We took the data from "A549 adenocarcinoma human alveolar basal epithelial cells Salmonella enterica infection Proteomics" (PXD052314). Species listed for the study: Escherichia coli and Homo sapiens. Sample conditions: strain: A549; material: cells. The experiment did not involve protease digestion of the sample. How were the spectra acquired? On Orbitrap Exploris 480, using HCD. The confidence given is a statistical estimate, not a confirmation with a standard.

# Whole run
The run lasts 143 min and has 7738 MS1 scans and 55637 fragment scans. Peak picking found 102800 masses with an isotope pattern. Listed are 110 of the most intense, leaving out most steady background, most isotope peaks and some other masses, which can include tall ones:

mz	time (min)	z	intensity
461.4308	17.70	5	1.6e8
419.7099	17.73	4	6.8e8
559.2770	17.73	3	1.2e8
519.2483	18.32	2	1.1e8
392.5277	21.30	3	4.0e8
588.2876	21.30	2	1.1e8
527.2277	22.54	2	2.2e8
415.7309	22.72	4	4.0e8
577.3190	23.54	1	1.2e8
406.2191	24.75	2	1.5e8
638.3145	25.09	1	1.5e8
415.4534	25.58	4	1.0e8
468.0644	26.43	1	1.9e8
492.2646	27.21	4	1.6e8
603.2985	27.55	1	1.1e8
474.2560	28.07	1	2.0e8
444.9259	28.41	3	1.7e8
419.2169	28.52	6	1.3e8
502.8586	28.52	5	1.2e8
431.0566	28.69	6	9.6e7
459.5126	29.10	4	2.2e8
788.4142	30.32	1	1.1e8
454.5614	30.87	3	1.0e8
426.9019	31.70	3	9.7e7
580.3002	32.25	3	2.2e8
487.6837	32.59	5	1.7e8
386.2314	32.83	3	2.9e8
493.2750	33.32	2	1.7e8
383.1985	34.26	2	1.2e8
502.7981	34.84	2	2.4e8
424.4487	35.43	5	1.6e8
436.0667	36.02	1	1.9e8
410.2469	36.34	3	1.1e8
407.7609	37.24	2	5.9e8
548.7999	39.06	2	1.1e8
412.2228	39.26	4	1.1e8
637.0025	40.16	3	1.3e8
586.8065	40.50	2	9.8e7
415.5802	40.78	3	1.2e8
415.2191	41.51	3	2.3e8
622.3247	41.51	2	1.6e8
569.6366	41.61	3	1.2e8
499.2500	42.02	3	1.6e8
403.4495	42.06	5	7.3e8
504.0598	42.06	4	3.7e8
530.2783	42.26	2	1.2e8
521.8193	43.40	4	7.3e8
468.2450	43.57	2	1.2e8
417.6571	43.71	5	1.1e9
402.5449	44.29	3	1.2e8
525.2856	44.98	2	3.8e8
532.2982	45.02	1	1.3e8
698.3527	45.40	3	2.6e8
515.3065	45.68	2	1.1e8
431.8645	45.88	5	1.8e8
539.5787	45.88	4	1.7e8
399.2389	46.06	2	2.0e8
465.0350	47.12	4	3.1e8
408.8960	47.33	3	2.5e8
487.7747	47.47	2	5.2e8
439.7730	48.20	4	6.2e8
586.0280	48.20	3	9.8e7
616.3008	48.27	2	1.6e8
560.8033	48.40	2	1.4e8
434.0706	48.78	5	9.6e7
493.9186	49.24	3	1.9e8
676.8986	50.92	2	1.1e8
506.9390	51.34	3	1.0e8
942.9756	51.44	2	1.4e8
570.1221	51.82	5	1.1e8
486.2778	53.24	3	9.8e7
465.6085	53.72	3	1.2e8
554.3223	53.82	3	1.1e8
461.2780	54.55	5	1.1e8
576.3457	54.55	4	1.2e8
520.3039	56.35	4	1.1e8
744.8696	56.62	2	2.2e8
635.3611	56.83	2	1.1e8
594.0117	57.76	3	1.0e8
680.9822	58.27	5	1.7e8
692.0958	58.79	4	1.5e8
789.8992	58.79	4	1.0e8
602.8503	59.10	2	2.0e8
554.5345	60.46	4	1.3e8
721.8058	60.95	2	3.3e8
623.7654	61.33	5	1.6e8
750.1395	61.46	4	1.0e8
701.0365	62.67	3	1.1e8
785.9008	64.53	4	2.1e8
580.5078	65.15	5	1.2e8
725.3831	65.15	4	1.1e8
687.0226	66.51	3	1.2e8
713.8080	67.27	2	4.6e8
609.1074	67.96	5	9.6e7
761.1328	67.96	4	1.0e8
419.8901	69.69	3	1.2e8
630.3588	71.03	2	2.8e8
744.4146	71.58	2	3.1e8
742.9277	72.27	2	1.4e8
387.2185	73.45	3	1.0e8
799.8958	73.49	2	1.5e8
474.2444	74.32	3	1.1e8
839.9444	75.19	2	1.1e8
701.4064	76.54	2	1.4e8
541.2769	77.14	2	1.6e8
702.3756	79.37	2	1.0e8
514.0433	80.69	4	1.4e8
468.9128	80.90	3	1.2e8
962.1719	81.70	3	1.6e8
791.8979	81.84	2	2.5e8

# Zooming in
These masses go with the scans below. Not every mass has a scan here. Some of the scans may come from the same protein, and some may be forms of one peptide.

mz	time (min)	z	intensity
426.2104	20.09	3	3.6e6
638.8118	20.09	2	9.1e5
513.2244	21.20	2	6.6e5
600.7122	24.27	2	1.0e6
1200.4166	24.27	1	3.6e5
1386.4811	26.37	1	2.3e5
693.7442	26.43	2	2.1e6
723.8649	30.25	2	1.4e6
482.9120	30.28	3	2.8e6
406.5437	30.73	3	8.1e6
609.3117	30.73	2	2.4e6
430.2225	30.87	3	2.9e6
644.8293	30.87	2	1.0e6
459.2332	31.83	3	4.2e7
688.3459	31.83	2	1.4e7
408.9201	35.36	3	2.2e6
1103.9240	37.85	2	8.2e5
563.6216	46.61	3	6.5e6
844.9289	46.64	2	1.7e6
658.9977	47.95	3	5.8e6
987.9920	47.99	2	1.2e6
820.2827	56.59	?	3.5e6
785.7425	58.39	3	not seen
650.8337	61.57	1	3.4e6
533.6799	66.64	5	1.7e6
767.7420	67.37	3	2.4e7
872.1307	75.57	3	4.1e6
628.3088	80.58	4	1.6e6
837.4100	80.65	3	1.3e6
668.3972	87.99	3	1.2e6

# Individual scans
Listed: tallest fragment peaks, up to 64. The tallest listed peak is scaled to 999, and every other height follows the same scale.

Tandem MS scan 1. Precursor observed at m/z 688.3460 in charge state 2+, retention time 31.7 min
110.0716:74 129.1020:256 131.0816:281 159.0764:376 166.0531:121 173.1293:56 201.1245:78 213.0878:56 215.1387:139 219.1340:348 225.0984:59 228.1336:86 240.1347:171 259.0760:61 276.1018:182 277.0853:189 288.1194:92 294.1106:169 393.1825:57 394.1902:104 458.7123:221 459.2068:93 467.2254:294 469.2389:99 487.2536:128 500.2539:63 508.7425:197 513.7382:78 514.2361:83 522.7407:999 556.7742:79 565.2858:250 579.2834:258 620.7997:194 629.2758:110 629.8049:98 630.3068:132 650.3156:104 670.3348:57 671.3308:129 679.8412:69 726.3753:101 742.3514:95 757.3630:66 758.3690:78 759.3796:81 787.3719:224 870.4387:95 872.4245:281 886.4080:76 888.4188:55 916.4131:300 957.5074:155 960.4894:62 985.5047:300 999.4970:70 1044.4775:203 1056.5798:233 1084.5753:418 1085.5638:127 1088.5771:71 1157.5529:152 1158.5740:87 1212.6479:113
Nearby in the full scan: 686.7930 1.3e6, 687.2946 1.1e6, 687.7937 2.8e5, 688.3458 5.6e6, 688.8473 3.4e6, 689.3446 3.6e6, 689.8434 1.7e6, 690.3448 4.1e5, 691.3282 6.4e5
Peaks accounted for: 219.1340 [y(2) +TV] | 726.3753 [y(6)] | 960.4894 [y(8) +AY] | 1088.5771 [y(9) +K] | 159.0764 [b(2) +SA] | 288.1194 [b(3) +E] | 487.2536 [b(5) +KA] | 650.3156 [b(6) +Y] | 787.3719 [b(7) +H] | 394.1902 [b(7)(2+)] | 916.4131 [b(8) +E] | 458.7123 [b(8)(2+)] | 1044.4775 [b(9) +Q] | 522.7407 [b(9)(2+)] | 1157.5529 [b(10) +L] | 579.2834 [b(10)(2+)] | 629.8049 [b(11)(2+) +T] | 201.1245 [y(2)-H2O] | 872.4245 [y(7)-NH3] | 469.2389 [b(5)-H2O] | 513.7382 [b(9)-H2O(2+)] | 620.7997 [b(11)-H2O(2+)] | 131.0816 [a(2)] | 759.3796 [a(7)] | 888.4188 [a(8)] | 679.8412 [precursor-NH3(2+)] | 215.1387 [internal-LT] | 110.0716 [imm H] | 514.2361 [b(9)-H2O(2+) iso1] | 630.3068 [b(11)(2+) iso1]
Peptide call: SAEKAYHEQLTV
Confidence in the match: 99%

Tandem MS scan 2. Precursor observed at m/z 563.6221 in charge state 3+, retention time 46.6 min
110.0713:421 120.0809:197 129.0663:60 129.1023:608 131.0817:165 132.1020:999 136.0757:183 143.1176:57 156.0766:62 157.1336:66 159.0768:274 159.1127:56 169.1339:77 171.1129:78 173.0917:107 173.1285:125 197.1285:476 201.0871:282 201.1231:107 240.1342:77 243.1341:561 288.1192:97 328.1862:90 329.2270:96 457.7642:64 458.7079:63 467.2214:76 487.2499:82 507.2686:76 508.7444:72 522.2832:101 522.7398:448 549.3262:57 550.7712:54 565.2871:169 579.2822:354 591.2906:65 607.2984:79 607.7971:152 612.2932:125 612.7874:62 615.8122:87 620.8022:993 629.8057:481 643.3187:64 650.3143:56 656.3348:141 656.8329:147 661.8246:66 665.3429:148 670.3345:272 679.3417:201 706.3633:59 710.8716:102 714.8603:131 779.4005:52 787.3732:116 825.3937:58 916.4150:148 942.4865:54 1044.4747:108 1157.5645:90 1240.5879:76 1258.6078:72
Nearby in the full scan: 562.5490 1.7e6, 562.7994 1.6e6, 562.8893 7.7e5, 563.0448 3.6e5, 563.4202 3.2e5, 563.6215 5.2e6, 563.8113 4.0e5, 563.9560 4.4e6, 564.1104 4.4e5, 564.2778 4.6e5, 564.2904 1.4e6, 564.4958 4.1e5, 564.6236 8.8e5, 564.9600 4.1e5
Compared with scan 1, the neutral mass is about 313.17 Da heavier. Recurring here: scan 1's b(7), b(8), b(8)(2+), b(9), b(9)(2+), b(10), b(10)(2+) and b(11)(2+).
Peaks accounted for: 132.1020 [y(1) +I] | 159.0768 [b(2) +SA] | 288.1192 [b(3) +E] | 487.2499 [b(5) +KA] | 650.3143 [b(6) +Y] | 787.3732 [b(7) +H] | 916.4150 [b(8) +E] | 458.7079 [b(8)(2+)] | 1044.4747 [b(9) +Q] | 522.7398 [b(9)(2+)] | 1157.5645 [b(10) +L] | 579.2822 [b(10)(2+)] | 1258.6078 [b(11) +T] | 629.8057 [b(11)(2+)] | 679.3417 [b(12)(2+) +V] | 714.8603 [b(13)(2+) +A] | 243.1341 [y(2)-H2O] | 1240.5879 [b(11)-H2O] | 620.8022 [b(11)-H2O(2+)] | 670.3345 [b(12)-H2O(2+)] | 131.0817 [a(2)] | 143.1176 [internal-VA-CO] | 171.1129 [internal-VA] | 173.0917 [internal-AE-CO] | 173.1285 [internal-TV-CO] | 201.0871 [internal-AE] | 201.1231 [internal-TV] | 110.0713 [imm H] | 136.0757 [imm Y]
Peptide call: SAEKAYHEQLTVAEI
Confidence in the match: 99%

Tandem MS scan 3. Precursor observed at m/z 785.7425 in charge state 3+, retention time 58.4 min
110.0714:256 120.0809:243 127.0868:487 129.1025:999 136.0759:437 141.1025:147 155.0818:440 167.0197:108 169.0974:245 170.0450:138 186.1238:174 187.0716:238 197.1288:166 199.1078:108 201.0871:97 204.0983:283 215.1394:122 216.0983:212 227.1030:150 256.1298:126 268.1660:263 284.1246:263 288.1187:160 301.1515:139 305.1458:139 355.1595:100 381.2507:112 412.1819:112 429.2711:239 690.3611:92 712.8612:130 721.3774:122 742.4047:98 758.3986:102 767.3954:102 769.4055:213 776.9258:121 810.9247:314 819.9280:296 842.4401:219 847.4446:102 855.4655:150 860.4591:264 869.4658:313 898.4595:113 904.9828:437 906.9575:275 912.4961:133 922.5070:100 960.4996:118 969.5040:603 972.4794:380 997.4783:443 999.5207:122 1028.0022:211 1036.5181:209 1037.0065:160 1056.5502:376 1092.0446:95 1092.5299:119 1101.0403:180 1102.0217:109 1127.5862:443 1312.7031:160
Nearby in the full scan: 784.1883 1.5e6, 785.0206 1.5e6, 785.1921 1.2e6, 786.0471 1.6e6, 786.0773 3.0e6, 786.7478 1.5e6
Peaks accounted for: 204.0983 [y(2) +NA] | 305.1458 [y(3) +T] | 169.0974 [b(2) +AP] | 268.1660 [b(3) +V] | 381.2507 [b(4) +I] | 712.8612 [b(13)(2+)] | 769.4055 [b(14)(2+) +L] | 819.9280 [b(15)(2+) +T] | 869.4658 [b(16)(2+) +V] | 904.9828 [b(17)(2+) +A] | 969.5040 [b(18)(2+) +E] | 187.0716 [y(2)-NH3] | 288.1187 [y(3)-NH3] | 810.9247 [b(15)-H2O(2+)] | 860.4591 [b(16)-H2O(2+)] | 960.4996 [b(18)-H2O(2+)] | 141.1025 [a(2)] | 110.0714 [imm H] | 136.0759 [imm Y]
Peptide call: APVISAEKAYHEQLTVAEITNA
Confidence in the match: 99%
Probable second peptide in the scan: GPEQMELEEGKAGSGLRQYYL [z=3] - 155.0818 [b(2)] | 284.1246 [b(3)] | 412.1819 [b(4)] | 912.4961 [y(7)] | 999.5207 [y(8)] | 1056.5502 [y(9)] | 1127.5862 [y(10)] | 1312.7031 [y(12)]

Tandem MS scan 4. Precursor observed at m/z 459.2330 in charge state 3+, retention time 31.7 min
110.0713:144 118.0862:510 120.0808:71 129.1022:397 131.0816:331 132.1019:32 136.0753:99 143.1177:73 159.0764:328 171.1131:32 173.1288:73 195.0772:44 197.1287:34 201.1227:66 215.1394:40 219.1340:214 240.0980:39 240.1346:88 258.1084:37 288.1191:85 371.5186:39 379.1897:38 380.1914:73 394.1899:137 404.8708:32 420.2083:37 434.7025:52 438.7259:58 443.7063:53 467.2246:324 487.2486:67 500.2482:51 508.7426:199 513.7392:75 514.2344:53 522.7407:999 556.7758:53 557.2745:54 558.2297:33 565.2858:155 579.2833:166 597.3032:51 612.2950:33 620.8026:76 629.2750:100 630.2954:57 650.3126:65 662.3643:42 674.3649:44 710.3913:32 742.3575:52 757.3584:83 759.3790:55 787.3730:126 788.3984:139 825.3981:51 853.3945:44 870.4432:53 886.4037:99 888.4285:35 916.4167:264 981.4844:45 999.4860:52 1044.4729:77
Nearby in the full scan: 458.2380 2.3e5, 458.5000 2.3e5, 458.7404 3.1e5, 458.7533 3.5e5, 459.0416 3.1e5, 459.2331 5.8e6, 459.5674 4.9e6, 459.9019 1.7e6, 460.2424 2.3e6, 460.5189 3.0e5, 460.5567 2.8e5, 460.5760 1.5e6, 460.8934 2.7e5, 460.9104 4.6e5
The same neutral mass as scan 1, at another charge and at about the same time. Recurring here: that scan's b(6), b(7), b(7)(2+), b(8), b(9), b(9)(2+), b(10)(2+) and y(2).
Peaks accounted for: 118.0862 [y(1) +V] | 219.1340 [y(2) +T] | 159.0764 [b(2) +SA] | 288.1191 [b(3) +E] | 487.2486 [b(5) +KA] | 650.3126 [b(6) +Y] | 787.3730 [b(7) +H] | 394.1899 [b(7)(2+)] | 916.4167 [b(8) +E] | 1044.4729 [b(9) +Q] | 522.7407 [b(9)(2+)] | 579.2833 [b(10)(2+) +L] | 201.1227 [y(2)-H2O] | 513.7392 [b(9)-H2O(2+)] | 620.8026 [b(11)-H2O(2+)] | 131.0816 [a(2)] | 759.3790 [a(7)] | 197.1287 [internal-LT-H2O] | 215.1394 [internal-LT] | 240.0980 [internal-EQ-H2O] | 258.1084 [internal-EQ] | 558.2297 [internal-YHEQ] | 110.0713 [imm H] | 136.0753 [imm Y]
Peptide call: SAEKAYHEQLTV
Confidence in the match: 99%

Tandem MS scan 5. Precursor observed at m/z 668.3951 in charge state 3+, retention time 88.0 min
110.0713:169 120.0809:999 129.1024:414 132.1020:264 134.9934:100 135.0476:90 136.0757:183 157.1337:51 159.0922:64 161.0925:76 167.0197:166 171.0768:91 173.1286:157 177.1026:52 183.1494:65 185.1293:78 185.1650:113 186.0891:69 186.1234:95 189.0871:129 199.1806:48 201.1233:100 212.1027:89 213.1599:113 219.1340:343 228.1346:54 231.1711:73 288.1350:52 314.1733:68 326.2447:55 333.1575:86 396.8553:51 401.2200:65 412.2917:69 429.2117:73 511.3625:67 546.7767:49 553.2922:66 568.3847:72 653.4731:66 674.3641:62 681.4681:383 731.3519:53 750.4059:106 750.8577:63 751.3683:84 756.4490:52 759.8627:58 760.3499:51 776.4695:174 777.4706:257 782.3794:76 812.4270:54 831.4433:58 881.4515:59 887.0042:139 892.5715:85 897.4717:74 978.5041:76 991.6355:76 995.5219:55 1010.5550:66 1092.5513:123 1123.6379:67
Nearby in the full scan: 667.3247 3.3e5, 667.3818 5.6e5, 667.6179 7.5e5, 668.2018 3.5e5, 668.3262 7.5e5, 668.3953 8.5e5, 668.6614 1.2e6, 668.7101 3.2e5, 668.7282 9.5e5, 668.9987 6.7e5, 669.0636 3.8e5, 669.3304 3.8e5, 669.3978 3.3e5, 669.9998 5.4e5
Peaks accounted for: 132.1020 [y(1) +L] | 231.1711 [y(2) +V] | 412.2917 [b(4)] | 511.3625 [b(5) +V] | 568.3847 [b(6) +G] | 681.4681 [b(7) +L] | 892.5715 [b(9) +PN] | 991.6355 [b(10) +V] | 756.4490 [b(15)(2+)] | 887.0042 [b(17)(2+) +FN] | 213.1599 [y(2)-H2O] | 995.5219 [y(9)-NH3] | 653.4731 [a(7)] | 120.0809 [imm F]
Peptide call: KIGIVGLPNVGKSTFFNVL
Confidence in the match: 99%

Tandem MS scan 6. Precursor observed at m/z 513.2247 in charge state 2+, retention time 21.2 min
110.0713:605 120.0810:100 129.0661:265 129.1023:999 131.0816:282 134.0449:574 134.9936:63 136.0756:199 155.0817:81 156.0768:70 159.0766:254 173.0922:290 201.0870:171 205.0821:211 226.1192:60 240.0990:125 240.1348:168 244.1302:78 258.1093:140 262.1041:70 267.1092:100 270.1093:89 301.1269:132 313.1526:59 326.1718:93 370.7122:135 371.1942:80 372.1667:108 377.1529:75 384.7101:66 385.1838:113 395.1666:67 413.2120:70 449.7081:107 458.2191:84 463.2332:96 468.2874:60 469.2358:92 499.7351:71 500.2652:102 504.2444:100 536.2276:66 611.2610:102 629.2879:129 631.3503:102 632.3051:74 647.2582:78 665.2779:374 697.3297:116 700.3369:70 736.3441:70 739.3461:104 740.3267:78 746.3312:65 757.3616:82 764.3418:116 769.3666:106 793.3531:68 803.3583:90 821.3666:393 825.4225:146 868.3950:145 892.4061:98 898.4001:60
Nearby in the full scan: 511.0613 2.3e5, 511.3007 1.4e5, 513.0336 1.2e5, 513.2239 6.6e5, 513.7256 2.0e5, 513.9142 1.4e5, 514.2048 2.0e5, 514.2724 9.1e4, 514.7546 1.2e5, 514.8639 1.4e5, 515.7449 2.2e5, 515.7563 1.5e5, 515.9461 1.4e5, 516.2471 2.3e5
Peaks accounted for: 134.0449 [y(1) +D] | 205.0821 [y(2) +A] | 262.1041 [y(3) +G] | 244.1302 [b(2) +KD] | 665.2779 [b(5) +YEE] | 764.3418 [b(6) +V] | 821.3666 [b(7) +G] | 892.4061 [b(8) +A] | 226.1192 [b(2)-H2O] | 746.3312 [b(6)-H2O] | 803.3583 [b(7)-H2O] | 136.0756 [imm Y]
Peptide call: KDYEEVGAD
Confidence in the match: 99%

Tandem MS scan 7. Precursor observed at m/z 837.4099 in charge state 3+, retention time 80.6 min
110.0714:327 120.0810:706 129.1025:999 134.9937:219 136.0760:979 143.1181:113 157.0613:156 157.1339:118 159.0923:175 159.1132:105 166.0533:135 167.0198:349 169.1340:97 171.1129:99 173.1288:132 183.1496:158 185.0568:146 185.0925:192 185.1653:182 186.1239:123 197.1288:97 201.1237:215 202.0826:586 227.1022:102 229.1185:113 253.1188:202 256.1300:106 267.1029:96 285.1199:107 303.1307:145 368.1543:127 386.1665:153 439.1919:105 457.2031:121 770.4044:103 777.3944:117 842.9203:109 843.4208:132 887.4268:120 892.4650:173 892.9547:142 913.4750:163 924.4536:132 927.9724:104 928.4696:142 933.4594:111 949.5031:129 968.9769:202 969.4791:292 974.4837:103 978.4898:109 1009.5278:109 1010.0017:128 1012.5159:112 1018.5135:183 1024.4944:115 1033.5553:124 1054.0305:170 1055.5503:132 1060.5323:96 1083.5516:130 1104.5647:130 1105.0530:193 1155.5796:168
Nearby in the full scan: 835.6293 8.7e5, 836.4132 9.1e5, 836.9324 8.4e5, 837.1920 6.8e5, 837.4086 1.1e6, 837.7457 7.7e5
Peaks accounted for: 253.1188 [y(2) +YA] | 887.4268 [y(7)] | 1024.4944 [y(8) +H] | 933.4594 [y(15)(2+)] | 968.9769 [y(16)(2+) +A] | 1018.5135 [y(17)(2+) +V] | 1054.0305 [y(18)(2+) +A] | 1104.5647 [y(19)(2+) +T] | 202.0826 [b(2) +SN] | 303.1307 [b(3) +T] | 924.4536 [y(15)-H2O(2+)] | 1010.0017 [y(17)-NH3(2+)] | 185.0568 [b(2)-NH3] | 285.1199 [b(3)-H2O] | 386.1665 [b(4)-H2O] | 457.2031 [b(5)-H2O] | 143.1181 [internal-AV-CO] | 171.1129 [internal-AV] | 201.1237 [internal-LD-CO] | 229.1185 [internal-LD] | 110.0714 [imm H] | 120.0810 [imm F] | 136.0760 [imm Y] | 159.0923 [imm W] | 969.4791 [y(16)(2+) iso1]
Peptide call: SNTTAVAEAWARLDHKFDLMYA
Confidence in the match: 90%

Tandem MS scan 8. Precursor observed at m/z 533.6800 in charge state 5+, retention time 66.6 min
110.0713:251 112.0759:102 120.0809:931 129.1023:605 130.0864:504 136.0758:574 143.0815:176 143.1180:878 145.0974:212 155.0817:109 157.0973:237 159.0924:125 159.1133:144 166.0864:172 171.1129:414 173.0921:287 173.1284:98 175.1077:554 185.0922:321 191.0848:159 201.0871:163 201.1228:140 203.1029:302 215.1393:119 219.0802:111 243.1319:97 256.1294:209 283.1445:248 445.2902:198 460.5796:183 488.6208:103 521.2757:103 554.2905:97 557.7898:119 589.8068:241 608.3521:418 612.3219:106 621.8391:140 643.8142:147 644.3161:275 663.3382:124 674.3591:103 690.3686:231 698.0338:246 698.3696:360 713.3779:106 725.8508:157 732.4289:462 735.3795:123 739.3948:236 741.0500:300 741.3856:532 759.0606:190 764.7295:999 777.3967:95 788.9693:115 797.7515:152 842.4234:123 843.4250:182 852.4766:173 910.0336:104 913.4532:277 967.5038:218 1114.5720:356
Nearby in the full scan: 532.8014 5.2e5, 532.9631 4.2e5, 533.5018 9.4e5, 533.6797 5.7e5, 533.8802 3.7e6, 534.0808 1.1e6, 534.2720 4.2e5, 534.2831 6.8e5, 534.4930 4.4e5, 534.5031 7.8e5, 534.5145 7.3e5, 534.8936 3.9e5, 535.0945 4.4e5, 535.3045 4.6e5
Peaks accounted for: 445.2902 [y(4)] | 608.3521 [y(5) +Y] | 739.3948 [y(6) +M] | 852.4766 [y(7) +L] | 967.5038 [y(8) +D] | 1114.5720 [y(9) +F] | 557.7898 [y(9)(2+)] | 621.8391 [y(10)(2+) +K] | 690.3686 [y(11)(2+) +H] | 460.5796 [y(11)(3+)] | 674.3591 [y(16)(3+)] | 698.0338 [y(17)(3+) +A] | 741.0500 [y(18)(3+) +E] | 764.7295 [y(19)(3+) +A] | 797.7515 [y(20)(3+) +V] | 203.1029 [b(2) +TT] | 185.0922 [b(2)-H2O] | 256.1294 [b(3)-H2O] | 175.1077 [a(2)] | 143.1180 [internal-AV-CO] | 145.0974 [internal-TA-CO] | 155.0817 [internal-TA-H2O] | 171.1129 [internal-AV] | 173.0921 [internal-TA] | 201.0871 [internal-AE] | 110.0713 [imm H] | 120.0809 [imm F] | 136.0758 [imm Y] | 159.0924 [imm W] | 698.3696 [y(17)(3+) iso1] | 741.3856 [y(18)(3+) iso1]
Peptide call: TTAVAEAWARLDHKFDLMYAKRA
Confidence in the match: 99%

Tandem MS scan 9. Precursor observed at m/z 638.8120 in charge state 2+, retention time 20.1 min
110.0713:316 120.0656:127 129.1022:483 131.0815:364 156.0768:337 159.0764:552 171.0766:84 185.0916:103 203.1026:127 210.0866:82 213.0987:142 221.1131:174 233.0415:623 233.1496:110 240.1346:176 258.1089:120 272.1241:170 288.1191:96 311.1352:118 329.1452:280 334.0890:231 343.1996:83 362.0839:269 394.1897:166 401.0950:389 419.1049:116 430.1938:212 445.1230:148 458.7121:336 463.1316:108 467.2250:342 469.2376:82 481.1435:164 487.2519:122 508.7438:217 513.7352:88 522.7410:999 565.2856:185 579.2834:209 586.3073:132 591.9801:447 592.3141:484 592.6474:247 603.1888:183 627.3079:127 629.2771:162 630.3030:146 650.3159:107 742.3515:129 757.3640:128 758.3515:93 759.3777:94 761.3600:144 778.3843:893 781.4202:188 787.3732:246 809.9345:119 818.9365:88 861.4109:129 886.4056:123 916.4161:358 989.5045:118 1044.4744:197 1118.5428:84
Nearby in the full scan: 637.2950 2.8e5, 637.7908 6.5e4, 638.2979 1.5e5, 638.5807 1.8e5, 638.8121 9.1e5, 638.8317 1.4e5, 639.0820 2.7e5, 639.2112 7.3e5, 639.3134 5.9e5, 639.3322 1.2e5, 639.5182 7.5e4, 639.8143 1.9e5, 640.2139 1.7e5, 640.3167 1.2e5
Compared with scan 4, the neutral mass is about 99.07 Da lighter. Shared peaks include scan 4's b(5), b(6), b(7), b(7)(2+), b(8), b(9), b(9)(2+) and b(10)(2+). Moved by the same mass: that scan's y(2) to 120.0656 (y(1) here).
Peaks accounted for: 120.0656 [y(1) +T] | 233.1496 [y(2) +L] | 627.3079 [y(5) +HEQ] | 861.4109 [y(7) +AY] | 989.5045 [y(8) +K] | 1118.5428 [y(9) +E] | 159.0764 [b(2) +SA] | 288.1191 [b(3) +E] | 487.2519 [b(5) +KA] | 650.3159 [b(6) +Y] | 787.3732 [b(7) +H] | 394.1897 [b(7)(2+)] | 916.4161 [b(8) +E] | 458.7121 [b(8)(2+)] | 1044.4744 [b(9) +Q] | 522.7410 [b(9)(2+)] | 579.2834 [b(10)(2+) +L] | 343.1996 [y(3)-H2O] | 469.2376 [b(5)-H2O] | 513.7352 [b(9)-H2O(2+)] | 131.0815 [a(2)] | 759.3777 [a(7)] | 630.3030 [precursor-NH3(2+)] | 110.0713 [imm H]
Peptide call: SAEKAYHEQLT
Confidence in the match: 99%

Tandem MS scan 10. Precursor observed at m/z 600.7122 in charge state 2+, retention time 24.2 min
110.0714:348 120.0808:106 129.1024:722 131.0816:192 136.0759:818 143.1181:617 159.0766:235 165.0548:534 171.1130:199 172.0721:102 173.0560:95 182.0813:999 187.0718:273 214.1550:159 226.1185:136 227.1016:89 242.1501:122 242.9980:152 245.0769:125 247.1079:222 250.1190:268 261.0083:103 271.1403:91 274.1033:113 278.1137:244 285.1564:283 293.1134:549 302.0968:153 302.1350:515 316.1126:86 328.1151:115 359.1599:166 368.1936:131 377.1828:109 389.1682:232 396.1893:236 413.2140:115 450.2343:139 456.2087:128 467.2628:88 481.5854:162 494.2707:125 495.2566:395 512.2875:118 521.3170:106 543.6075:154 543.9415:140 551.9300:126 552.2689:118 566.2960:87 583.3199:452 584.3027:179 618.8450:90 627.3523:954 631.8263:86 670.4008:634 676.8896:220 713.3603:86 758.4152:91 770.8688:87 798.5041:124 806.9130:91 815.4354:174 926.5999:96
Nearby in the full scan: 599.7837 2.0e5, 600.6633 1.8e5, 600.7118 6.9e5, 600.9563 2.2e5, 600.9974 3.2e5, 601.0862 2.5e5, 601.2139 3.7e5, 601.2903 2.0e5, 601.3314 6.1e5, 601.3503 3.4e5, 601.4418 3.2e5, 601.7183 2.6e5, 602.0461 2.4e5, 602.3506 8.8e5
Peaks accounted for: 182.0813 [y(1) +Y] | 159.0766 [b(2) +SA] | 274.1033 [b(3) +D] | 293.1134 [y(2)-H2O] | 131.0816 [a(2)] | 136.0759 [imm Y]
Peptide call: SADGEDEGEEY
Confidence in the match: 90%

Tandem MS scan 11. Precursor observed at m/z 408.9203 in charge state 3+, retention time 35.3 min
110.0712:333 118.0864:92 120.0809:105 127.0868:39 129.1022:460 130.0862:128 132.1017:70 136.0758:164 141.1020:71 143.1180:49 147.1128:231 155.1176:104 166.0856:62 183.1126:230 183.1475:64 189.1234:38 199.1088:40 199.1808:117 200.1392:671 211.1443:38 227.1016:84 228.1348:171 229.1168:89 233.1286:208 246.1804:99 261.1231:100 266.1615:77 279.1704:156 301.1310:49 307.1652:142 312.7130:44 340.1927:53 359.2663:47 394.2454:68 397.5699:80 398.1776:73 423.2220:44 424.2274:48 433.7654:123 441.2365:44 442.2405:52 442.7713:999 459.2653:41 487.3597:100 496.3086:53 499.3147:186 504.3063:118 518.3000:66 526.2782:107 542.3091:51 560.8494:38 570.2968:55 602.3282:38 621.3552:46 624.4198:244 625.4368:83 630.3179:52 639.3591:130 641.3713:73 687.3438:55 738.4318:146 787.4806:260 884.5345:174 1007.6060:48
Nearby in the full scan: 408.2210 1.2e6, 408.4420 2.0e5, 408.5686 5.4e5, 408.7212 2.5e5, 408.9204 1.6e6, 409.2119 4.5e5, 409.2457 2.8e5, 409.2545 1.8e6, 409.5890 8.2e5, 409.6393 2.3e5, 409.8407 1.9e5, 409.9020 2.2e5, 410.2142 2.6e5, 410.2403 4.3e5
Peaks accounted for: 147.1128 [y(1) +K] | 246.1804 [y(2) +V] | 359.2663 [y(3) +I] | 487.3597 [y(4) +K] | 624.4198 [y(5) +H] | 312.7130 [y(5)(2+)] | 787.4806 [y(6) +Y] | 394.2454 [y(6)(2+)] | 884.5345 [y(7) +P] | 442.7713 [y(7)(2+)] | 499.3147 [y(8)(2+) +L] | 228.1348 [b(2) +NL] | 129.1022 [y(1)-H2O] | 130.0862 [y(1)-NH3] | 200.1392 [a(2)] | 183.1475 [internal-LP-CO] | 211.1443 [internal-LP] | 233.1286 [internal-PY-CO] | 261.1231 [internal-PY] | 266.1615 [internal-HK] | 301.1310 [internal-YH] | 526.2782 [internal-PYHK] | 542.3091 [internal-YHKI] | 639.3591 [internal-PYHKI] | 738.4318 [internal-PYHKIV] | 110.0712 [imm H] | 136.0758 [imm Y]
Peptide call: NLLPYHKIVK
Confidence in the match: 99%

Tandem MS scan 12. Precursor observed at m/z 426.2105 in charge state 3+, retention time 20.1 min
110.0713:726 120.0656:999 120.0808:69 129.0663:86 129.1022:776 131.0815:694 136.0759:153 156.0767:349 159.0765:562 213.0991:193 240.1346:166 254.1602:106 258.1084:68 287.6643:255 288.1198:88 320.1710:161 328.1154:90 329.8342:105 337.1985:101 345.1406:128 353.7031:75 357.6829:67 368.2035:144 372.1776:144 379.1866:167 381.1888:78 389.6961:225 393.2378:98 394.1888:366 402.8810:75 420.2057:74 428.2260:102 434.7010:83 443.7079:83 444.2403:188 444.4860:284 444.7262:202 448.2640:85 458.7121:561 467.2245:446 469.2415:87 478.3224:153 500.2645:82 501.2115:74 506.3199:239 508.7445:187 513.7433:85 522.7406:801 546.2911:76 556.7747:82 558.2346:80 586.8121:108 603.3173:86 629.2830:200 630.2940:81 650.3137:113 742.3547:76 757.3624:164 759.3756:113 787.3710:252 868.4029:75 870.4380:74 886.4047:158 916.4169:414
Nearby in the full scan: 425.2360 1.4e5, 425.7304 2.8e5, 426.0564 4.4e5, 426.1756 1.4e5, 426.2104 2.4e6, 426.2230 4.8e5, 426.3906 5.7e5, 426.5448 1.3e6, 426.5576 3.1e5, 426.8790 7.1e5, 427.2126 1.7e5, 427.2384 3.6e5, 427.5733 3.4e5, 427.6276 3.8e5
The same neutral mass as scan 9, at another charge and at about the same time. Recurring here: scan 9's b(3), b(6), b(7), b(7)(2+), b(8), b(8)(2+), b(9)(2+) and y(1).
Peaks accounted for: 120.0656 [y(1) +T] | 159.0765 [b(2) +SA] | 288.1198 [b(3) +E] | 650.3137 [b(6) +KAY] | 787.3710 [b(7) +H] | 394.1888 [b(7)(2+)] | 916.4169 [b(8) +E] | 458.7121 [b(8)(2+)] | 522.7406 [b(9)(2+) +Q] | 469.2415 [b(5)-H2O] | 131.0815 [a(2)] | 759.3756 [a(7)] | 420.2057 [precursor-H2O(3+)] | 258.1084 [internal-EQ] | 500.2645 [internal-KAYH] | 501.2115 [internal-AYHE] | 558.2346 [internal-YHEQ] | 110.0713 [imm H] | 136.0759 [imm Y]
Peptide call: SAEKAYHEQLT
Confidence in the match: 99%

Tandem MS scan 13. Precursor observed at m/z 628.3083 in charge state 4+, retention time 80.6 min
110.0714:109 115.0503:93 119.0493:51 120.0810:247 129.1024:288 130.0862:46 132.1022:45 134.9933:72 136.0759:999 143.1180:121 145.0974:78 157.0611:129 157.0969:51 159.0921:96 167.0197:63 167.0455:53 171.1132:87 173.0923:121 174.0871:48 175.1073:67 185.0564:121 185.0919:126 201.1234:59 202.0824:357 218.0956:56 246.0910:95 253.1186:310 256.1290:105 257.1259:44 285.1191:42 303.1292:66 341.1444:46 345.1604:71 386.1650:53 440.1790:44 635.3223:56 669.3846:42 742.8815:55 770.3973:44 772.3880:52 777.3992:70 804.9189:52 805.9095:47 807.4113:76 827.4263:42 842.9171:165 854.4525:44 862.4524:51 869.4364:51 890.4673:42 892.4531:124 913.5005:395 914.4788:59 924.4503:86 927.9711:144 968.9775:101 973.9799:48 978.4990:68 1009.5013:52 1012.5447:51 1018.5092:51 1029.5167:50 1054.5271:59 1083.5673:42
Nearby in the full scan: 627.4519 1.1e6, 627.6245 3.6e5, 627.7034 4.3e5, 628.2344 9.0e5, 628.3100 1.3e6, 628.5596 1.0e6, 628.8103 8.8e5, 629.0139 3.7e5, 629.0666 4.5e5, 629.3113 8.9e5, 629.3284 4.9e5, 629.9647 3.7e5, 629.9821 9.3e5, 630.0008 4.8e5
Same neutral mass as scan 7, in a different charge state and at about the same time. The peaks in common include that scan's b(2), b(3), y(2), y(16)(2+) and y(17)(2+).
Peaks accounted for: 253.1186 [y(2) +YA] | 968.9775 [y(16)(2+)] | 1018.5092 [y(17)(2+) +V] | 202.0824 [b(2) +SN] | 303.1292 [b(3) +T] | 869.4364 [y(7)-H2O] | 924.4503 [y(15)-H2O(2+)] | 1009.5013 [y(17)-H2O(2+)] | 185.0564 [b(2)-NH3] | 285.1191 [b(3)-H2O] | 386.1650 [b(4)-H2O] | 174.0871 [a(2)] | 143.1180 [internal-AV-CO] | 145.0974 [internal-TA-CO] | 171.1132 [internal-AV] | 173.0923 [internal-TA] | 110.0714 [imm H] | 120.0810 [imm F] | 136.0759 [imm Y] | 159.0921 [imm W]
Peptide call: SNTTAVAEAWARLDHKFDLMYA
Confidence in the match: 60%

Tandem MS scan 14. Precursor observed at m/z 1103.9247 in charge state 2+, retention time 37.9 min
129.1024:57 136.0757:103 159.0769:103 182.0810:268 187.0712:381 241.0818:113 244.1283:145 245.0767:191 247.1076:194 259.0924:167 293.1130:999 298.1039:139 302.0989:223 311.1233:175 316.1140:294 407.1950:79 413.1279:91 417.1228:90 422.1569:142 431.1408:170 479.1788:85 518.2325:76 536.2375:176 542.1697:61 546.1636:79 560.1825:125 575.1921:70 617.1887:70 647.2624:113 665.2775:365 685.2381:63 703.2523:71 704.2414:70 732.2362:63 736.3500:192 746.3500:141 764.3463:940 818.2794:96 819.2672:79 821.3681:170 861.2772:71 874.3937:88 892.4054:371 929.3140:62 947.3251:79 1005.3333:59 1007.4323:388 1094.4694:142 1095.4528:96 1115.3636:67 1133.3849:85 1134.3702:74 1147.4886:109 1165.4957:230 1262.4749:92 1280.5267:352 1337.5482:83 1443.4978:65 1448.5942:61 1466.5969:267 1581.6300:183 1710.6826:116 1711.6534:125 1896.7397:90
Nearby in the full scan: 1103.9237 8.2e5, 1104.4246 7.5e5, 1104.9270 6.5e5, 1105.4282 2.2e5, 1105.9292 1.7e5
Compared with scan 10, this peptide measures about 1006.42 Da heavier. The peaks in common include that scan's y(1). Shifted by that mass: scan 10's b(2) to 1165.4957 (b(11) here), b(3) to 1280.5267 (b(12) here).
Peaks accounted for: 182.0810 [y(1) +Y] | 311.1233 [y(2) +E] | 1443.4978 [y(14)] | 244.1283 [b(2) +KD] | 407.1950 [b(3) +Y] | 536.2375 [b(4) +E] | 665.2775 [b(5) +E] | 764.3463 [b(6) +V] | 821.3681 [b(7) +G] | 892.4054 [b(8) +A] | 1007.4323 [b(9) +D] | 1094.4694 [b(10) +S] | 1165.4957 [b(11) +A] | 1280.5267 [b(12) +D] | 1337.5482 [b(13) +G] | 1466.5969 [b(14) +E] | 1581.6300 [b(15) +D] | 1710.6826 [b(16) +E] | 1896.7397 [b(18) +GE] | 293.1130 [y(2)-H2O] | 422.1569 [y(3)-H2O] | 479.1788 [y(4)-H2O] | 518.2325 [b(4)-H2O] | 647.2624 [b(5)-H2O] | 746.3500 [b(6)-H2O] | 874.3937 [b(8)-H2O] | 1147.4886 [b(11)-H2O] | 1448.5942 [b(14)-H2O] | 736.3500 [a(6)] | 159.0769 [internal-SA] | 187.0712 [internal-AD] | 241.0818 [internal-EE-H2O] | 245.0767 [internal-ED] | 259.0924 [internal-EE] | 298.1039 [internal-EGE-H2O] | 302.0989 [internal-DGE] | 316.1140 [internal-EGE] | 417.1228 [internal-DGED] | 431.1408 [internal-GEDE] | 136.0757 [imm Y]
Peptide call: KDYEEVGADSADGEDEGEEY
Confidence in the match: 99%

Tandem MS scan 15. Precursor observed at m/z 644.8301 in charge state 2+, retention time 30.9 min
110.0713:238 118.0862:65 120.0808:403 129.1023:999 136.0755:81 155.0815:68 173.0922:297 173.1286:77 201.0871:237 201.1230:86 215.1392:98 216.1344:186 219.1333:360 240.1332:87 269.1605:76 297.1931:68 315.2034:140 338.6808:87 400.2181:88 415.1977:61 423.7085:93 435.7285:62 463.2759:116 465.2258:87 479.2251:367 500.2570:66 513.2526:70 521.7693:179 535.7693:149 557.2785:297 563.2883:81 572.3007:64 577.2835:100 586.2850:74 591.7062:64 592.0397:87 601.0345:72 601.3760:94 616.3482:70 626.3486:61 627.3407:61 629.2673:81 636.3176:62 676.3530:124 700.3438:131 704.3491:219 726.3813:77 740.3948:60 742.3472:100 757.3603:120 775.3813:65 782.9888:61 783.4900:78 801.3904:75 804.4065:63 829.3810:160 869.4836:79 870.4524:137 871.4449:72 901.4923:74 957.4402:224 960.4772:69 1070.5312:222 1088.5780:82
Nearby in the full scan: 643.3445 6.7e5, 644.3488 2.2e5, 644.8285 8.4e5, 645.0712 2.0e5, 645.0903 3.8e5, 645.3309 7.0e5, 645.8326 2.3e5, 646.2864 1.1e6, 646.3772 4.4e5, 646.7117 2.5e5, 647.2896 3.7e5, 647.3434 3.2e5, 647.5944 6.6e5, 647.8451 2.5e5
Relative to scan 4, the neutral mass is about 87.03 Da lighter. Shared peaks include scan 4's y(1) and y(2). Shifted by that mass: scan 4's b(3) to 201.0871 (b(2) here), b(5) to 400.2181 (b(4) here), b(6) to 563.2883 (b(5) here), b(7) to 700.3438 (b(6) here), b(8) to 829.3810 (b(7) here).
Peaks accounted for: 118.0862 [y(1) +V] | 219.1333 [y(2) +T] | 726.3813 [y(6)] | 960.4772 [y(8) +AY] | 1088.5780 [y(9) +K] | 201.0871 [b(2) +AE] | 400.2181 [b(4) +KA] | 563.2883 [b(5) +Y] | 700.3438 [b(6) +H] | 829.3810 [b(7) +E] | 415.1977 [b(7)(2+)] | 957.4402 [b(8) +Q] | 479.2251 [b(8)(2+)] | 1070.5312 [b(9) +L] | 535.7693 [b(9)(2+)] | 586.2850 [b(10)(2+) +T] | 201.1230 [y(2)-H2O] | 572.3007 [y(5)-NH3] | 871.4449 [y(7)-H2O] | 577.2835 [b(10)-H2O(2+)] | 173.0922 [a(2)] | 801.3904 [a(7)] | 636.3176 [precursor-NH3(2+)] | 215.1392 [internal-LT] | 110.0713 [imm H] | 136.0755 [imm Y]
Peptide call: AEKAYHEQLTV
Confidence in the match: 99%

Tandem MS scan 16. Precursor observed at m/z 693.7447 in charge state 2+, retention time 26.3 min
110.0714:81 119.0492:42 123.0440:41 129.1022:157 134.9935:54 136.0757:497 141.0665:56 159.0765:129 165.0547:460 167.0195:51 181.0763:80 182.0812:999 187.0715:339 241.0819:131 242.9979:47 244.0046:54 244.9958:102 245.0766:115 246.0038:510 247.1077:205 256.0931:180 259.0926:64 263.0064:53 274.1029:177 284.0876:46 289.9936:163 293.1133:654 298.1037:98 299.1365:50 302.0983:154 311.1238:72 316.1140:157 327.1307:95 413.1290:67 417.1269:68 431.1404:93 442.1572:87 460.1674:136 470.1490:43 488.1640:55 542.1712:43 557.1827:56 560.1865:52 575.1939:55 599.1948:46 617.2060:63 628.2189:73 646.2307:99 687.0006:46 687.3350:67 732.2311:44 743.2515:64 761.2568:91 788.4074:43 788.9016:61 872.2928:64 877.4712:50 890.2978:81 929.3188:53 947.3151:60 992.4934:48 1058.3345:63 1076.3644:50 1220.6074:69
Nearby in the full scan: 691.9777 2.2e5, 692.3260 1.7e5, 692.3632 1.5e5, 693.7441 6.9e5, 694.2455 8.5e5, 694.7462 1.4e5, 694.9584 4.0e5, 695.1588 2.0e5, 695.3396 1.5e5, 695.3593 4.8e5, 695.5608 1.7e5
Relative to scan 14, this peptide measures about 820.36 Da lighter. Shared peaks include that scan's y(1) and y(2). Shifted by that mass: that scan's b(9) to 187.0715 (b(2) here), b(10) to 274.1029 (b(3) here), b(12) to 460.1674 (b(5) here), b(14) to 646.2307 (b(7) here), b(15) to 761.2568 (b(8) here).
Peaks accounted for: 182.0812 [y(1) +Y] | 311.1238 [y(2) +E] | 187.0715 [b(2) +AD] | 274.1029 [b(3) +S] | 460.1674 [b(5) +AD] | 646.2307 [b(7) +GE] | 761.2568 [b(8) +D] | 890.2978 [b(9) +E] | 947.3151 [b(10) +G] | 1076.3644 [b(11) +E] | 293.1133 [y(2)-H2O] | 256.0931 [b(3)-H2O] | 327.1307 [b(4)-H2O] | 442.1572 [b(5)-H2O] | 628.2189 [b(7)-H2O] | 743.2515 [b(8)-H2O] | 872.2928 [b(9)-H2O] | 929.3188 [b(10)-H2O] | 159.0765 [a(2)] | 241.0819 [internal-EE-H2O] | 245.0766 [internal-ED] | 259.0926 [internal-EE] | 284.0876 [internal-DGE-H2O] | 298.1037 [internal-EGE-H2O] | 302.0983 [internal-DGE] | 316.1140 [internal-EGE] | 417.1269 [internal-DGED] | 431.1404 [internal-GEDE] | 136.0757 [imm Y]
Peptide call: ADSADGEDEGEEY
Confidence in the match: 99%

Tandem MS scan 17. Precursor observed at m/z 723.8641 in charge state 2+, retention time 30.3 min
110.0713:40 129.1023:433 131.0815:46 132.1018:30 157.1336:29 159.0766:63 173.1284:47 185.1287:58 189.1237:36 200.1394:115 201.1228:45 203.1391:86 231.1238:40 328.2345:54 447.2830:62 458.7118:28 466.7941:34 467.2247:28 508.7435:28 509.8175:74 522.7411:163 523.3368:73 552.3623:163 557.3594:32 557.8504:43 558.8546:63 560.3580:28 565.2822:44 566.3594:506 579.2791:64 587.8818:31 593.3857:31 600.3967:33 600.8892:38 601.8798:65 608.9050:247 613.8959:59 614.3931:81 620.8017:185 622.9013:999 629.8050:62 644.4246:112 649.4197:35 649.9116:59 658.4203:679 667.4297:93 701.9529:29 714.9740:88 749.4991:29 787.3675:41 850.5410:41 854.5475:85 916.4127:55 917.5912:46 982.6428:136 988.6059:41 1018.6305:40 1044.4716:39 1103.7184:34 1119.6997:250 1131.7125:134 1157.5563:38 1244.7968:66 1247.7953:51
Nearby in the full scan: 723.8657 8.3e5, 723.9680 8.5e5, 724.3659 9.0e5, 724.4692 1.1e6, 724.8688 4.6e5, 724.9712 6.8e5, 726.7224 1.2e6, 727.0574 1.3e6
Against scan 1, the neutral mass is about 71.04 Da heavier. Shared peaks include that scan's b(7), b(8), b(8)(2+), b(9), b(9)(2+), b(10), b(10)(2+) and b(11)(2+).
Peaks accounted for: 189.1237 [y(2) +VA] | 159.0766 [b(2) +SA] | 787.3675 [b(7)] | 916.4127 [b(8) +E] | 458.7118 [b(8)(2+)] | 1044.4716 [b(9) +Q] | 522.7411 [b(9)(2+)] | 1157.5563 [b(10) +L] | 579.2791 [b(10)(2+)] | 629.8050 [b(11)(2+) +T] | 620.8017 [b(11)-H2O(2+)] | 131.0815 [a(2)] | 110.0713 [imm H]
Peptide call: SAEKAYHEQLTVA
Confidence in the match: 90%

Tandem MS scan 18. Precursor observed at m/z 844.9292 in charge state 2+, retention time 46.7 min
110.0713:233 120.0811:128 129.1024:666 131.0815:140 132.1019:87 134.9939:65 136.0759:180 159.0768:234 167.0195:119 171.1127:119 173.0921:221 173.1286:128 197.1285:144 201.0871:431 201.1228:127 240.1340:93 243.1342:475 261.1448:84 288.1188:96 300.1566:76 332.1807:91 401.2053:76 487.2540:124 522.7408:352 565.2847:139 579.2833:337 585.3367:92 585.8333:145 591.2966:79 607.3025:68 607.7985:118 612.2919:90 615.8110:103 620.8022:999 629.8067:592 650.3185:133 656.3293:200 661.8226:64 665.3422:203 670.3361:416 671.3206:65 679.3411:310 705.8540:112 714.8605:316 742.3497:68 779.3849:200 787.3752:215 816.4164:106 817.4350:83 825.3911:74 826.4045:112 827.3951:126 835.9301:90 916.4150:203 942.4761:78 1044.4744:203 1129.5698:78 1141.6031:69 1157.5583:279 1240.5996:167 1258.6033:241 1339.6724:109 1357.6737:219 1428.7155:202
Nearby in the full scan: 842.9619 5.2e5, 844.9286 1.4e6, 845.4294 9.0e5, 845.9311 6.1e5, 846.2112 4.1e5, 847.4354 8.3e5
Same neutral mass as scan 2, in a different charge state and at about the same time. The peaks in common include scan 2's b(9)(2+), b(10), b(10)(2+), b(11), b(11)(2+), b(12)(2+), b(13)(2+) and y(1).
Peaks accounted for: 132.1019 [y(1) +I] | 261.1448 [y(2) +E] | 332.1807 [y(3) +A] | 159.0768 [b(2) +SA] | 288.1188 [b(3) +E] | 487.2540 [b(5) +KA] | 650.3185 [b(6) +Y] | 787.3752 [b(7) +H] | 916.4150 [b(8) +E] | 1044.4744 [b(9) +Q] | 522.7408 [b(9)(2+)] | 1157.5583 [b(10) +L] | 579.2833 [b(10)(2+)] | 1258.6033 [b(11) +T] | 629.8067 [b(11)(2+)] | 1357.6737 [b(12) +V] | 679.3411 [b(12)(2+)] | 1428.7155 [b(13) +A] | 714.8605 [b(13)(2+)] | 779.3849 [b(14)(2+) +E] | 243.1342 [y(2)-H2O] | 1240.5996 [b(11)-H2O] | 620.8022 [b(11)-H2O(2+)] | 1339.6724 [b(12)-H2O] | 670.3361 [b(12)-H2O(2+)] | 705.8540 [b(13)-H2O(2+)] | 131.0815 [a(2)] | 1129.5698 [a(10)] | 835.9301 [precursor-H2O(2+)] | 171.1127 [internal-VA] | 173.0921 [internal-AE-CO] | 173.1286 [internal-TV-CO] | 201.0871 [internal-AE] | 201.1228 [internal-TV] | 300.1566 [internal-VAE] | 401.2053 [internal-TVAE] | 110.0713 [imm H] | 136.0759 [imm Y]
Peptide call: SAEKAYHEQLTVAEI
Confidence in the match: 99%

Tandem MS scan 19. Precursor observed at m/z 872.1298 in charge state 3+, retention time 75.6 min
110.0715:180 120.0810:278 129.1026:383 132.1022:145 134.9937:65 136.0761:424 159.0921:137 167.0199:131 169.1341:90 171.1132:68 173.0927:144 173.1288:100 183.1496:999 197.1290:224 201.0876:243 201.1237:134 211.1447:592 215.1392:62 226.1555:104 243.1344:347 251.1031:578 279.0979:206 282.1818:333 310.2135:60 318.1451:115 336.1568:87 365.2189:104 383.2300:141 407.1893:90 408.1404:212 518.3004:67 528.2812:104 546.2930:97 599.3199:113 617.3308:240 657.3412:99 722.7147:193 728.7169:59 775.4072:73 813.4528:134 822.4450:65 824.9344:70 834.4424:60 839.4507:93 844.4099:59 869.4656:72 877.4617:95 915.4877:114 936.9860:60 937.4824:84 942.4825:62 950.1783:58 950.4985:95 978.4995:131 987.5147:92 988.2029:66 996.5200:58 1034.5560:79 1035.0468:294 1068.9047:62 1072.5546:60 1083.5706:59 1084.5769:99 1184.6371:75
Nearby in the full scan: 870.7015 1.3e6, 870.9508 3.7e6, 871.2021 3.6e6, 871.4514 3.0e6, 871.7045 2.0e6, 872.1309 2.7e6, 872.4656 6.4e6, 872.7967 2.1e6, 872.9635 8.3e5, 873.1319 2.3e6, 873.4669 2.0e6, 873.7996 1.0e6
Peaks accounted for: 132.1022 [y(1) +I] | 1035.0468 [y(19)(2+)] | 211.1447 [b(2) +PL] | 282.1818 [b(3) +A] | 383.2300 [b(4) +T] | 546.2930 [b(5) +Y] | 617.3308 [b(6) +A] | 813.4528 [b(8) +PV] | 243.1344 [y(2)-H2O] | 365.2189 [b(4)-H2O] | 528.2812 [b(5)-H2O] | 599.3199 [b(6)-H2O] | 1083.5706 [b(20)-H2O(2+)] | 183.1496 [a(2)] | 518.3004 [a(5)] | 169.1341 [internal-PV-CO] | 171.1132 [internal-VA] | 173.0927 [internal-AT] | 173.1288 [internal-IS-CO] | 197.1290 [internal-PV] | 201.0876 [internal-AE] | 201.1237 [internal-IS] | 215.1392 [internal-LT] | 310.2135 [internal-PVI] | 318.1451 [internal-ATY-H2O] | 336.1568 [internal-ATY] | 110.0715 [imm H] | 136.0761 [imm Y]
Peptide call: PLATYAPVISAEKAYHEQLTVAEI
Confidence in the match: 90%

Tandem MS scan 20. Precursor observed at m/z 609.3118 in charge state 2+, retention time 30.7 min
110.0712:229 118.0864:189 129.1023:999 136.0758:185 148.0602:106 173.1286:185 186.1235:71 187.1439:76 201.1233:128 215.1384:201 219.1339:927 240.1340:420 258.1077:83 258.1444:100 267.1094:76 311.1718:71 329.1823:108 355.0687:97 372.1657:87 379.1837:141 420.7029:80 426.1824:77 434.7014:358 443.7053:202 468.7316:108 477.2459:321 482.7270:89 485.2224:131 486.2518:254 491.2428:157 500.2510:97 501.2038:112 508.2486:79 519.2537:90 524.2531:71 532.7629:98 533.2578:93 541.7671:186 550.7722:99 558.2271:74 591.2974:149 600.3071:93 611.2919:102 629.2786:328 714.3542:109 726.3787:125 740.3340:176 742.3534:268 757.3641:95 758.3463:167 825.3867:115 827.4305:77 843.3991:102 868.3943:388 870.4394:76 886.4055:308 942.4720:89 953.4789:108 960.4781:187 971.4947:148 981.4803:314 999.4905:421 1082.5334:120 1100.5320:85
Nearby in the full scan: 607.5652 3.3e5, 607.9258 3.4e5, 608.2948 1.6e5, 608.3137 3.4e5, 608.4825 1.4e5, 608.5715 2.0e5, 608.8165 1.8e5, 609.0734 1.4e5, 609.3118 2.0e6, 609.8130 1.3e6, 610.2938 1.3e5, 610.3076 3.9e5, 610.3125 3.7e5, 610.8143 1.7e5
Compared with scan 15, this peptide measures about 71.04 Da lighter. Shared peaks include that scan's y(1), y(2), y(6) and y(8). Moved by the same mass, divided by the ion's charge: scan 15's b(4) to 329.1823 (b(3) here), b(7) to 758.3463 (b(6) here), b(8) to 886.4055 (b(7) here), b(8)(2+) to 443.7053 (b(7)(2+) here), b(9) to 999.4905 (b(8) here).
Peaks accounted for: 118.0864 [y(1) +V] | 219.1339 [y(2) +T] | 726.3787 [y(6)] | 960.4781 [y(8) +AY] | 258.1444 [b(2) +EK] | 329.1823 [b(3) +A] | 758.3463 [b(6) +YHE] | 886.4055 [b(7) +Q] | 443.7053 [b(7)(2+)] | 999.4905 [b(8) +L] | 500.2510 [b(8)(2+)] | 1100.5320 [b(9) +T] | 550.7722 [b(9)(2+)] | 201.1233 [y(2)-H2O] | 942.4720 [y(8)-H2O] | 240.1340 [b(2)-H2O] | 311.1718 [b(3)-H2O] | 611.2919 [b(5)-H2O] | 740.3340 [b(6)-H2O] | 868.3943 [b(7)-H2O] | 434.7014 [b(7)-H2O(2+)] | 981.4803 [b(8)-H2O] | 491.2428 [b(8)-H2O(2+)] | 1082.5334 [b(9)-H2O] | 541.7671 [b(9)-H2O(2+)] | 971.4947 [a(8)] | 600.3071 [precursor-H2O(2+)] | 187.1439 [internal-LT-CO] | 215.1384 [internal-LT] | 258.1077 [internal-EQ] | 267.1094 [internal-HE] | 372.1657 [internal-AYH] | 508.2486 [internal-HEQL] | 558.2271 [internal-YHEQ] | 110.0712 [imm H] | 136.0758 [imm Y]
Peptide call: EKAYHEQLTV
Confidence in the match: 99%

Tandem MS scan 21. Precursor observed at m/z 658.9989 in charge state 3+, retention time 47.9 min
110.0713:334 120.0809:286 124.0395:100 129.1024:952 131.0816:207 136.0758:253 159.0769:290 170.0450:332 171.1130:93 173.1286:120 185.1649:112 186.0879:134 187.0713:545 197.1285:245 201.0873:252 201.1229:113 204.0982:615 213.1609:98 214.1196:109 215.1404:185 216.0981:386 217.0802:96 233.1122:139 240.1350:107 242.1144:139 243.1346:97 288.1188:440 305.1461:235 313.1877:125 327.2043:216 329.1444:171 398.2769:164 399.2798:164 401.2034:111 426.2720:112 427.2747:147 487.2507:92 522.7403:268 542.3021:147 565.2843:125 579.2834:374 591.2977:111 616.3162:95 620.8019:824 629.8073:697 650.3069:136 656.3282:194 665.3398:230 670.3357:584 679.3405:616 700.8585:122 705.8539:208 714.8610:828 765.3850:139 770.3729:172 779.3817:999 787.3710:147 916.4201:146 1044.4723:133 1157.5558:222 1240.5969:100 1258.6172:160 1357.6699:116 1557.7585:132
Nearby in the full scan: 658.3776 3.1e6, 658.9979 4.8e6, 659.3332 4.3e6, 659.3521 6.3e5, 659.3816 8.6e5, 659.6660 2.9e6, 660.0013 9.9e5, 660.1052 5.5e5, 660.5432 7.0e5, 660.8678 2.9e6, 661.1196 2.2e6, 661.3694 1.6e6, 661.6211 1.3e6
Against scan 2, this peptide measures about 286.13 Da heavier. Recurring here: scan 2's b(9), b(9)(2+), b(10), b(10)(2+), b(11), b(11)(2+), b(12)(2+) and b(13)(2+).
Peaks accounted for: 204.0982 [y(2) +NA] | 305.1461 [y(3) +T] | 159.0769 [b(2) +SA] | 288.1188 [b(3) +E] | 487.2507 [b(5) +KA] | 650.3069 [b(6) +Y] | 787.3710 [b(7) +H] | 916.4201 [b(8) +E] | 1044.4723 [b(9) +Q] | 522.7403 [b(9)(2+)] | 1157.5558 [b(10) +L] | 579.2834 [b(10)(2+)] | 1258.6172 [b(11) +T] | 629.8073 [b(11)(2+)] | 1357.6699 [b(12) +V] | 679.3405 [b(12)(2+)] | 714.8610 [b(13)(2+) +A] | 1557.7585 [b(14) +E] | 779.3817 [b(14)(2+)] | 186.0879 [y(2)-H2O] | 187.0713 [y(2)-NH3] | 401.2034 [y(4)-NH3] | 1240.5969 [b(11)-H2O] | 620.8019 [b(11)-H2O(2+)] | 670.3357 [b(12)-H2O(2+)] | 705.8539 [b(13)-H2O(2+)] | 770.3729 [b(14)-H2O(2+)] | 131.0816 [a(2)] | 171.1130 [internal-VA] | 173.1286 [internal-TV-CO] | 197.1285 [internal-LT-H2O] | 201.0873 [internal-AE] | 201.1229 [internal-TV] | 215.1404 [internal-LT] | 216.0981 [internal-TN] | 243.1346 [internal-EI] | 110.0713 [imm H] | 136.0758 [imm Y]
Peptide call: SAEKAYHEQLTVAEITNA
Confidence in the match: 99%

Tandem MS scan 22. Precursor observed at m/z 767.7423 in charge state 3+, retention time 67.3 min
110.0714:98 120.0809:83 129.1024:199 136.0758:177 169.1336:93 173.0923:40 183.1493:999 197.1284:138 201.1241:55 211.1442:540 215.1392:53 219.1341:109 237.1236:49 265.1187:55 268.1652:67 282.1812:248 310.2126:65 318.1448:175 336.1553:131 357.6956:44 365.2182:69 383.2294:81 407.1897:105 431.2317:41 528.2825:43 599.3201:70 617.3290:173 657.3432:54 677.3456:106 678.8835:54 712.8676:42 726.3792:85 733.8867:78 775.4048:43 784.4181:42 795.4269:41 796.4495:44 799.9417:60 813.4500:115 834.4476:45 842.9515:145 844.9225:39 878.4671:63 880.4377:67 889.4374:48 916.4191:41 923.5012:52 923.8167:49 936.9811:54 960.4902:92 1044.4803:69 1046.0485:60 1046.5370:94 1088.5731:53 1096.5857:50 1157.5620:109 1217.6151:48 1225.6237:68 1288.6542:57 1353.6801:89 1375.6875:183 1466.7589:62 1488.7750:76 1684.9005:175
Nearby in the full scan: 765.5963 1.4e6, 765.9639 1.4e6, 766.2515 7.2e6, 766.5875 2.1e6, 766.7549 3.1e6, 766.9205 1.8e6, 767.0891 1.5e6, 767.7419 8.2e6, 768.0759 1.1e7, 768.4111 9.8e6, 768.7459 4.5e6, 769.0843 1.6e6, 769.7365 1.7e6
Compared with scan 19, this peptide measures about 313.16 Da lighter. The peaks in common include scan 19's b(2), b(3), b(4), b(6) and b(8). Moved by the same mass, divided by the ion's charge: that scan's y(19)(2+) to 878.4671 (y(16)(2+) here).
Peaks accounted for: 219.1341 [y(2) +TV] | 726.3792 [y(6)] | 889.4374 [y(7) +Y] | 1088.5731 [y(9) +KA] | 1217.6151 [y(10) +E] | 1288.6542 [y(11) +A] | 1375.6875 [y(12) +S] | 1488.7750 [y(13) +I] | 1684.9005 [y(15) +PV] | 842.9515 [y(15)(2+)] | 878.4671 [y(16)(2+) +A] | 1046.0485 [y(19)(2+) +ATY] | 211.1442 [b(2) +PL] | 282.1812 [b(3) +A] | 383.2294 [b(4) +T] | 617.3290 [b(6) +YA] | 813.4500 [b(8) +PV] | 201.1241 [y(2)-H2O] | 365.2182 [b(4)-H2O] | 528.2825 [b(5)-H2O] | 599.3201 [b(6)-H2O] | 183.1493 [a(2)] | 169.1336 [internal-PV-CO] | 173.0923 [internal-AT] | 197.1284 [internal-PV] | 215.1392 [internal-LT] | 237.1236 [internal-TY-CO] | 265.1187 [internal-TY] | 268.1652 [internal-APV] | 310.2126 [internal-PVI] | 318.1448 [internal-ATY-H2O] | 336.1553 [internal-ATY] | 407.1897 [internal-ATYA] | 431.2317 [internal-YAPV] | 110.0714 [imm H] | 136.0758 [imm Y]
Peptide call: PLATYAPVISAEKAYHEQLTV
Confidence in the match: 99%

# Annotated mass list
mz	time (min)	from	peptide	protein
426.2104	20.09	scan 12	SAEKAYHEQLT	TUBA1C
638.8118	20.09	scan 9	SAEKAYHEQLT	TUBA1C
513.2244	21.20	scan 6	KDYEEVGAD	TUBA1C
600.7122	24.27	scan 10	SADGEDEGEEY	TUBA1C
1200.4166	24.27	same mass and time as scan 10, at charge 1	SADGEDEGEEY	TUBA1C
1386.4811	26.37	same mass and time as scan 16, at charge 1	ADSADGEDEGEEY	TUBA1C
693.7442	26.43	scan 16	ADSADGEDEGEEY	TUBA1C
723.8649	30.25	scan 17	SAEKAYHEQLTVA	TUBA1C
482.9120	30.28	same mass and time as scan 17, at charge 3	SAEKAYHEQLTVA	TUBA1C
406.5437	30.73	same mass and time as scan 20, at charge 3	EKAYHEQLTV	TUBA1C
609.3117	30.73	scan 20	EKAYHEQLTV	TUBA1C
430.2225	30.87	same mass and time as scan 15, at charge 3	AEKAYHEQLTV	TUBA1C
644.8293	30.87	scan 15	AEKAYHEQLTV	TUBA1C
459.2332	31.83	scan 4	SAEKAYHEQLTV	TUBA1C
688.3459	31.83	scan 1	SAEKAYHEQLTV	TUBA1C
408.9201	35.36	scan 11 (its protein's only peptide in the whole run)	NLLPYHKIVK	NRDC (rests on one peptide)
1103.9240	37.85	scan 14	KDYEEVGADSADGEDEGEEY	TUBA1C
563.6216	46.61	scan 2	SAEKAYHEQLTVAEI	TUBA1C
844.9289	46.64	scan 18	SAEKAYHEQLTVAEI	TUBA1C
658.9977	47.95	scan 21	SAEKAYHEQLTVAEITNA	TUBA1C
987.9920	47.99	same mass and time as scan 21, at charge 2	SAEKAYHEQLTVAEITNA	TUBA1C
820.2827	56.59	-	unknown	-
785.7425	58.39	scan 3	APVISAEKAYHEQLTVAEITNA	TUBA1C
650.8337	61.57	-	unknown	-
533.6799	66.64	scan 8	TTAVAEAWARLDHKFDLMYAKRA	TUBA1C
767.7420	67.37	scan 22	PLATYAPVISAEKAYHEQLTV	TUBA1C
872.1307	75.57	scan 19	PLATYAPVISAEKAYHEQLTVAEI	TUBA1C
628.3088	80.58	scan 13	SNTTAVAEAWARLDHKFDLMYA (uncertain)	TUBA1C, if the peptide is right
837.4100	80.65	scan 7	SNTTAVAEAWARLDHKFDLMYA	TUBA1C
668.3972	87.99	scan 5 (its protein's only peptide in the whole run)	KIGIVGLPNVGKSTFFNVL	OLA1 (rests on one peptide)

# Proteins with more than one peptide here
- Scans 1, 2, 3, 4, 6, 7, 8, 9, 10, 12, 14, 15, 16, 17, 18, 19, 20, 21 and 22: 16 peptides of Tubulin alpha-1C chain (TUBA1C, Q9BQE3). These scans cover residues 268-294, 379-403 and 430-449 of its 449 residues. Scan 13 may belong here too.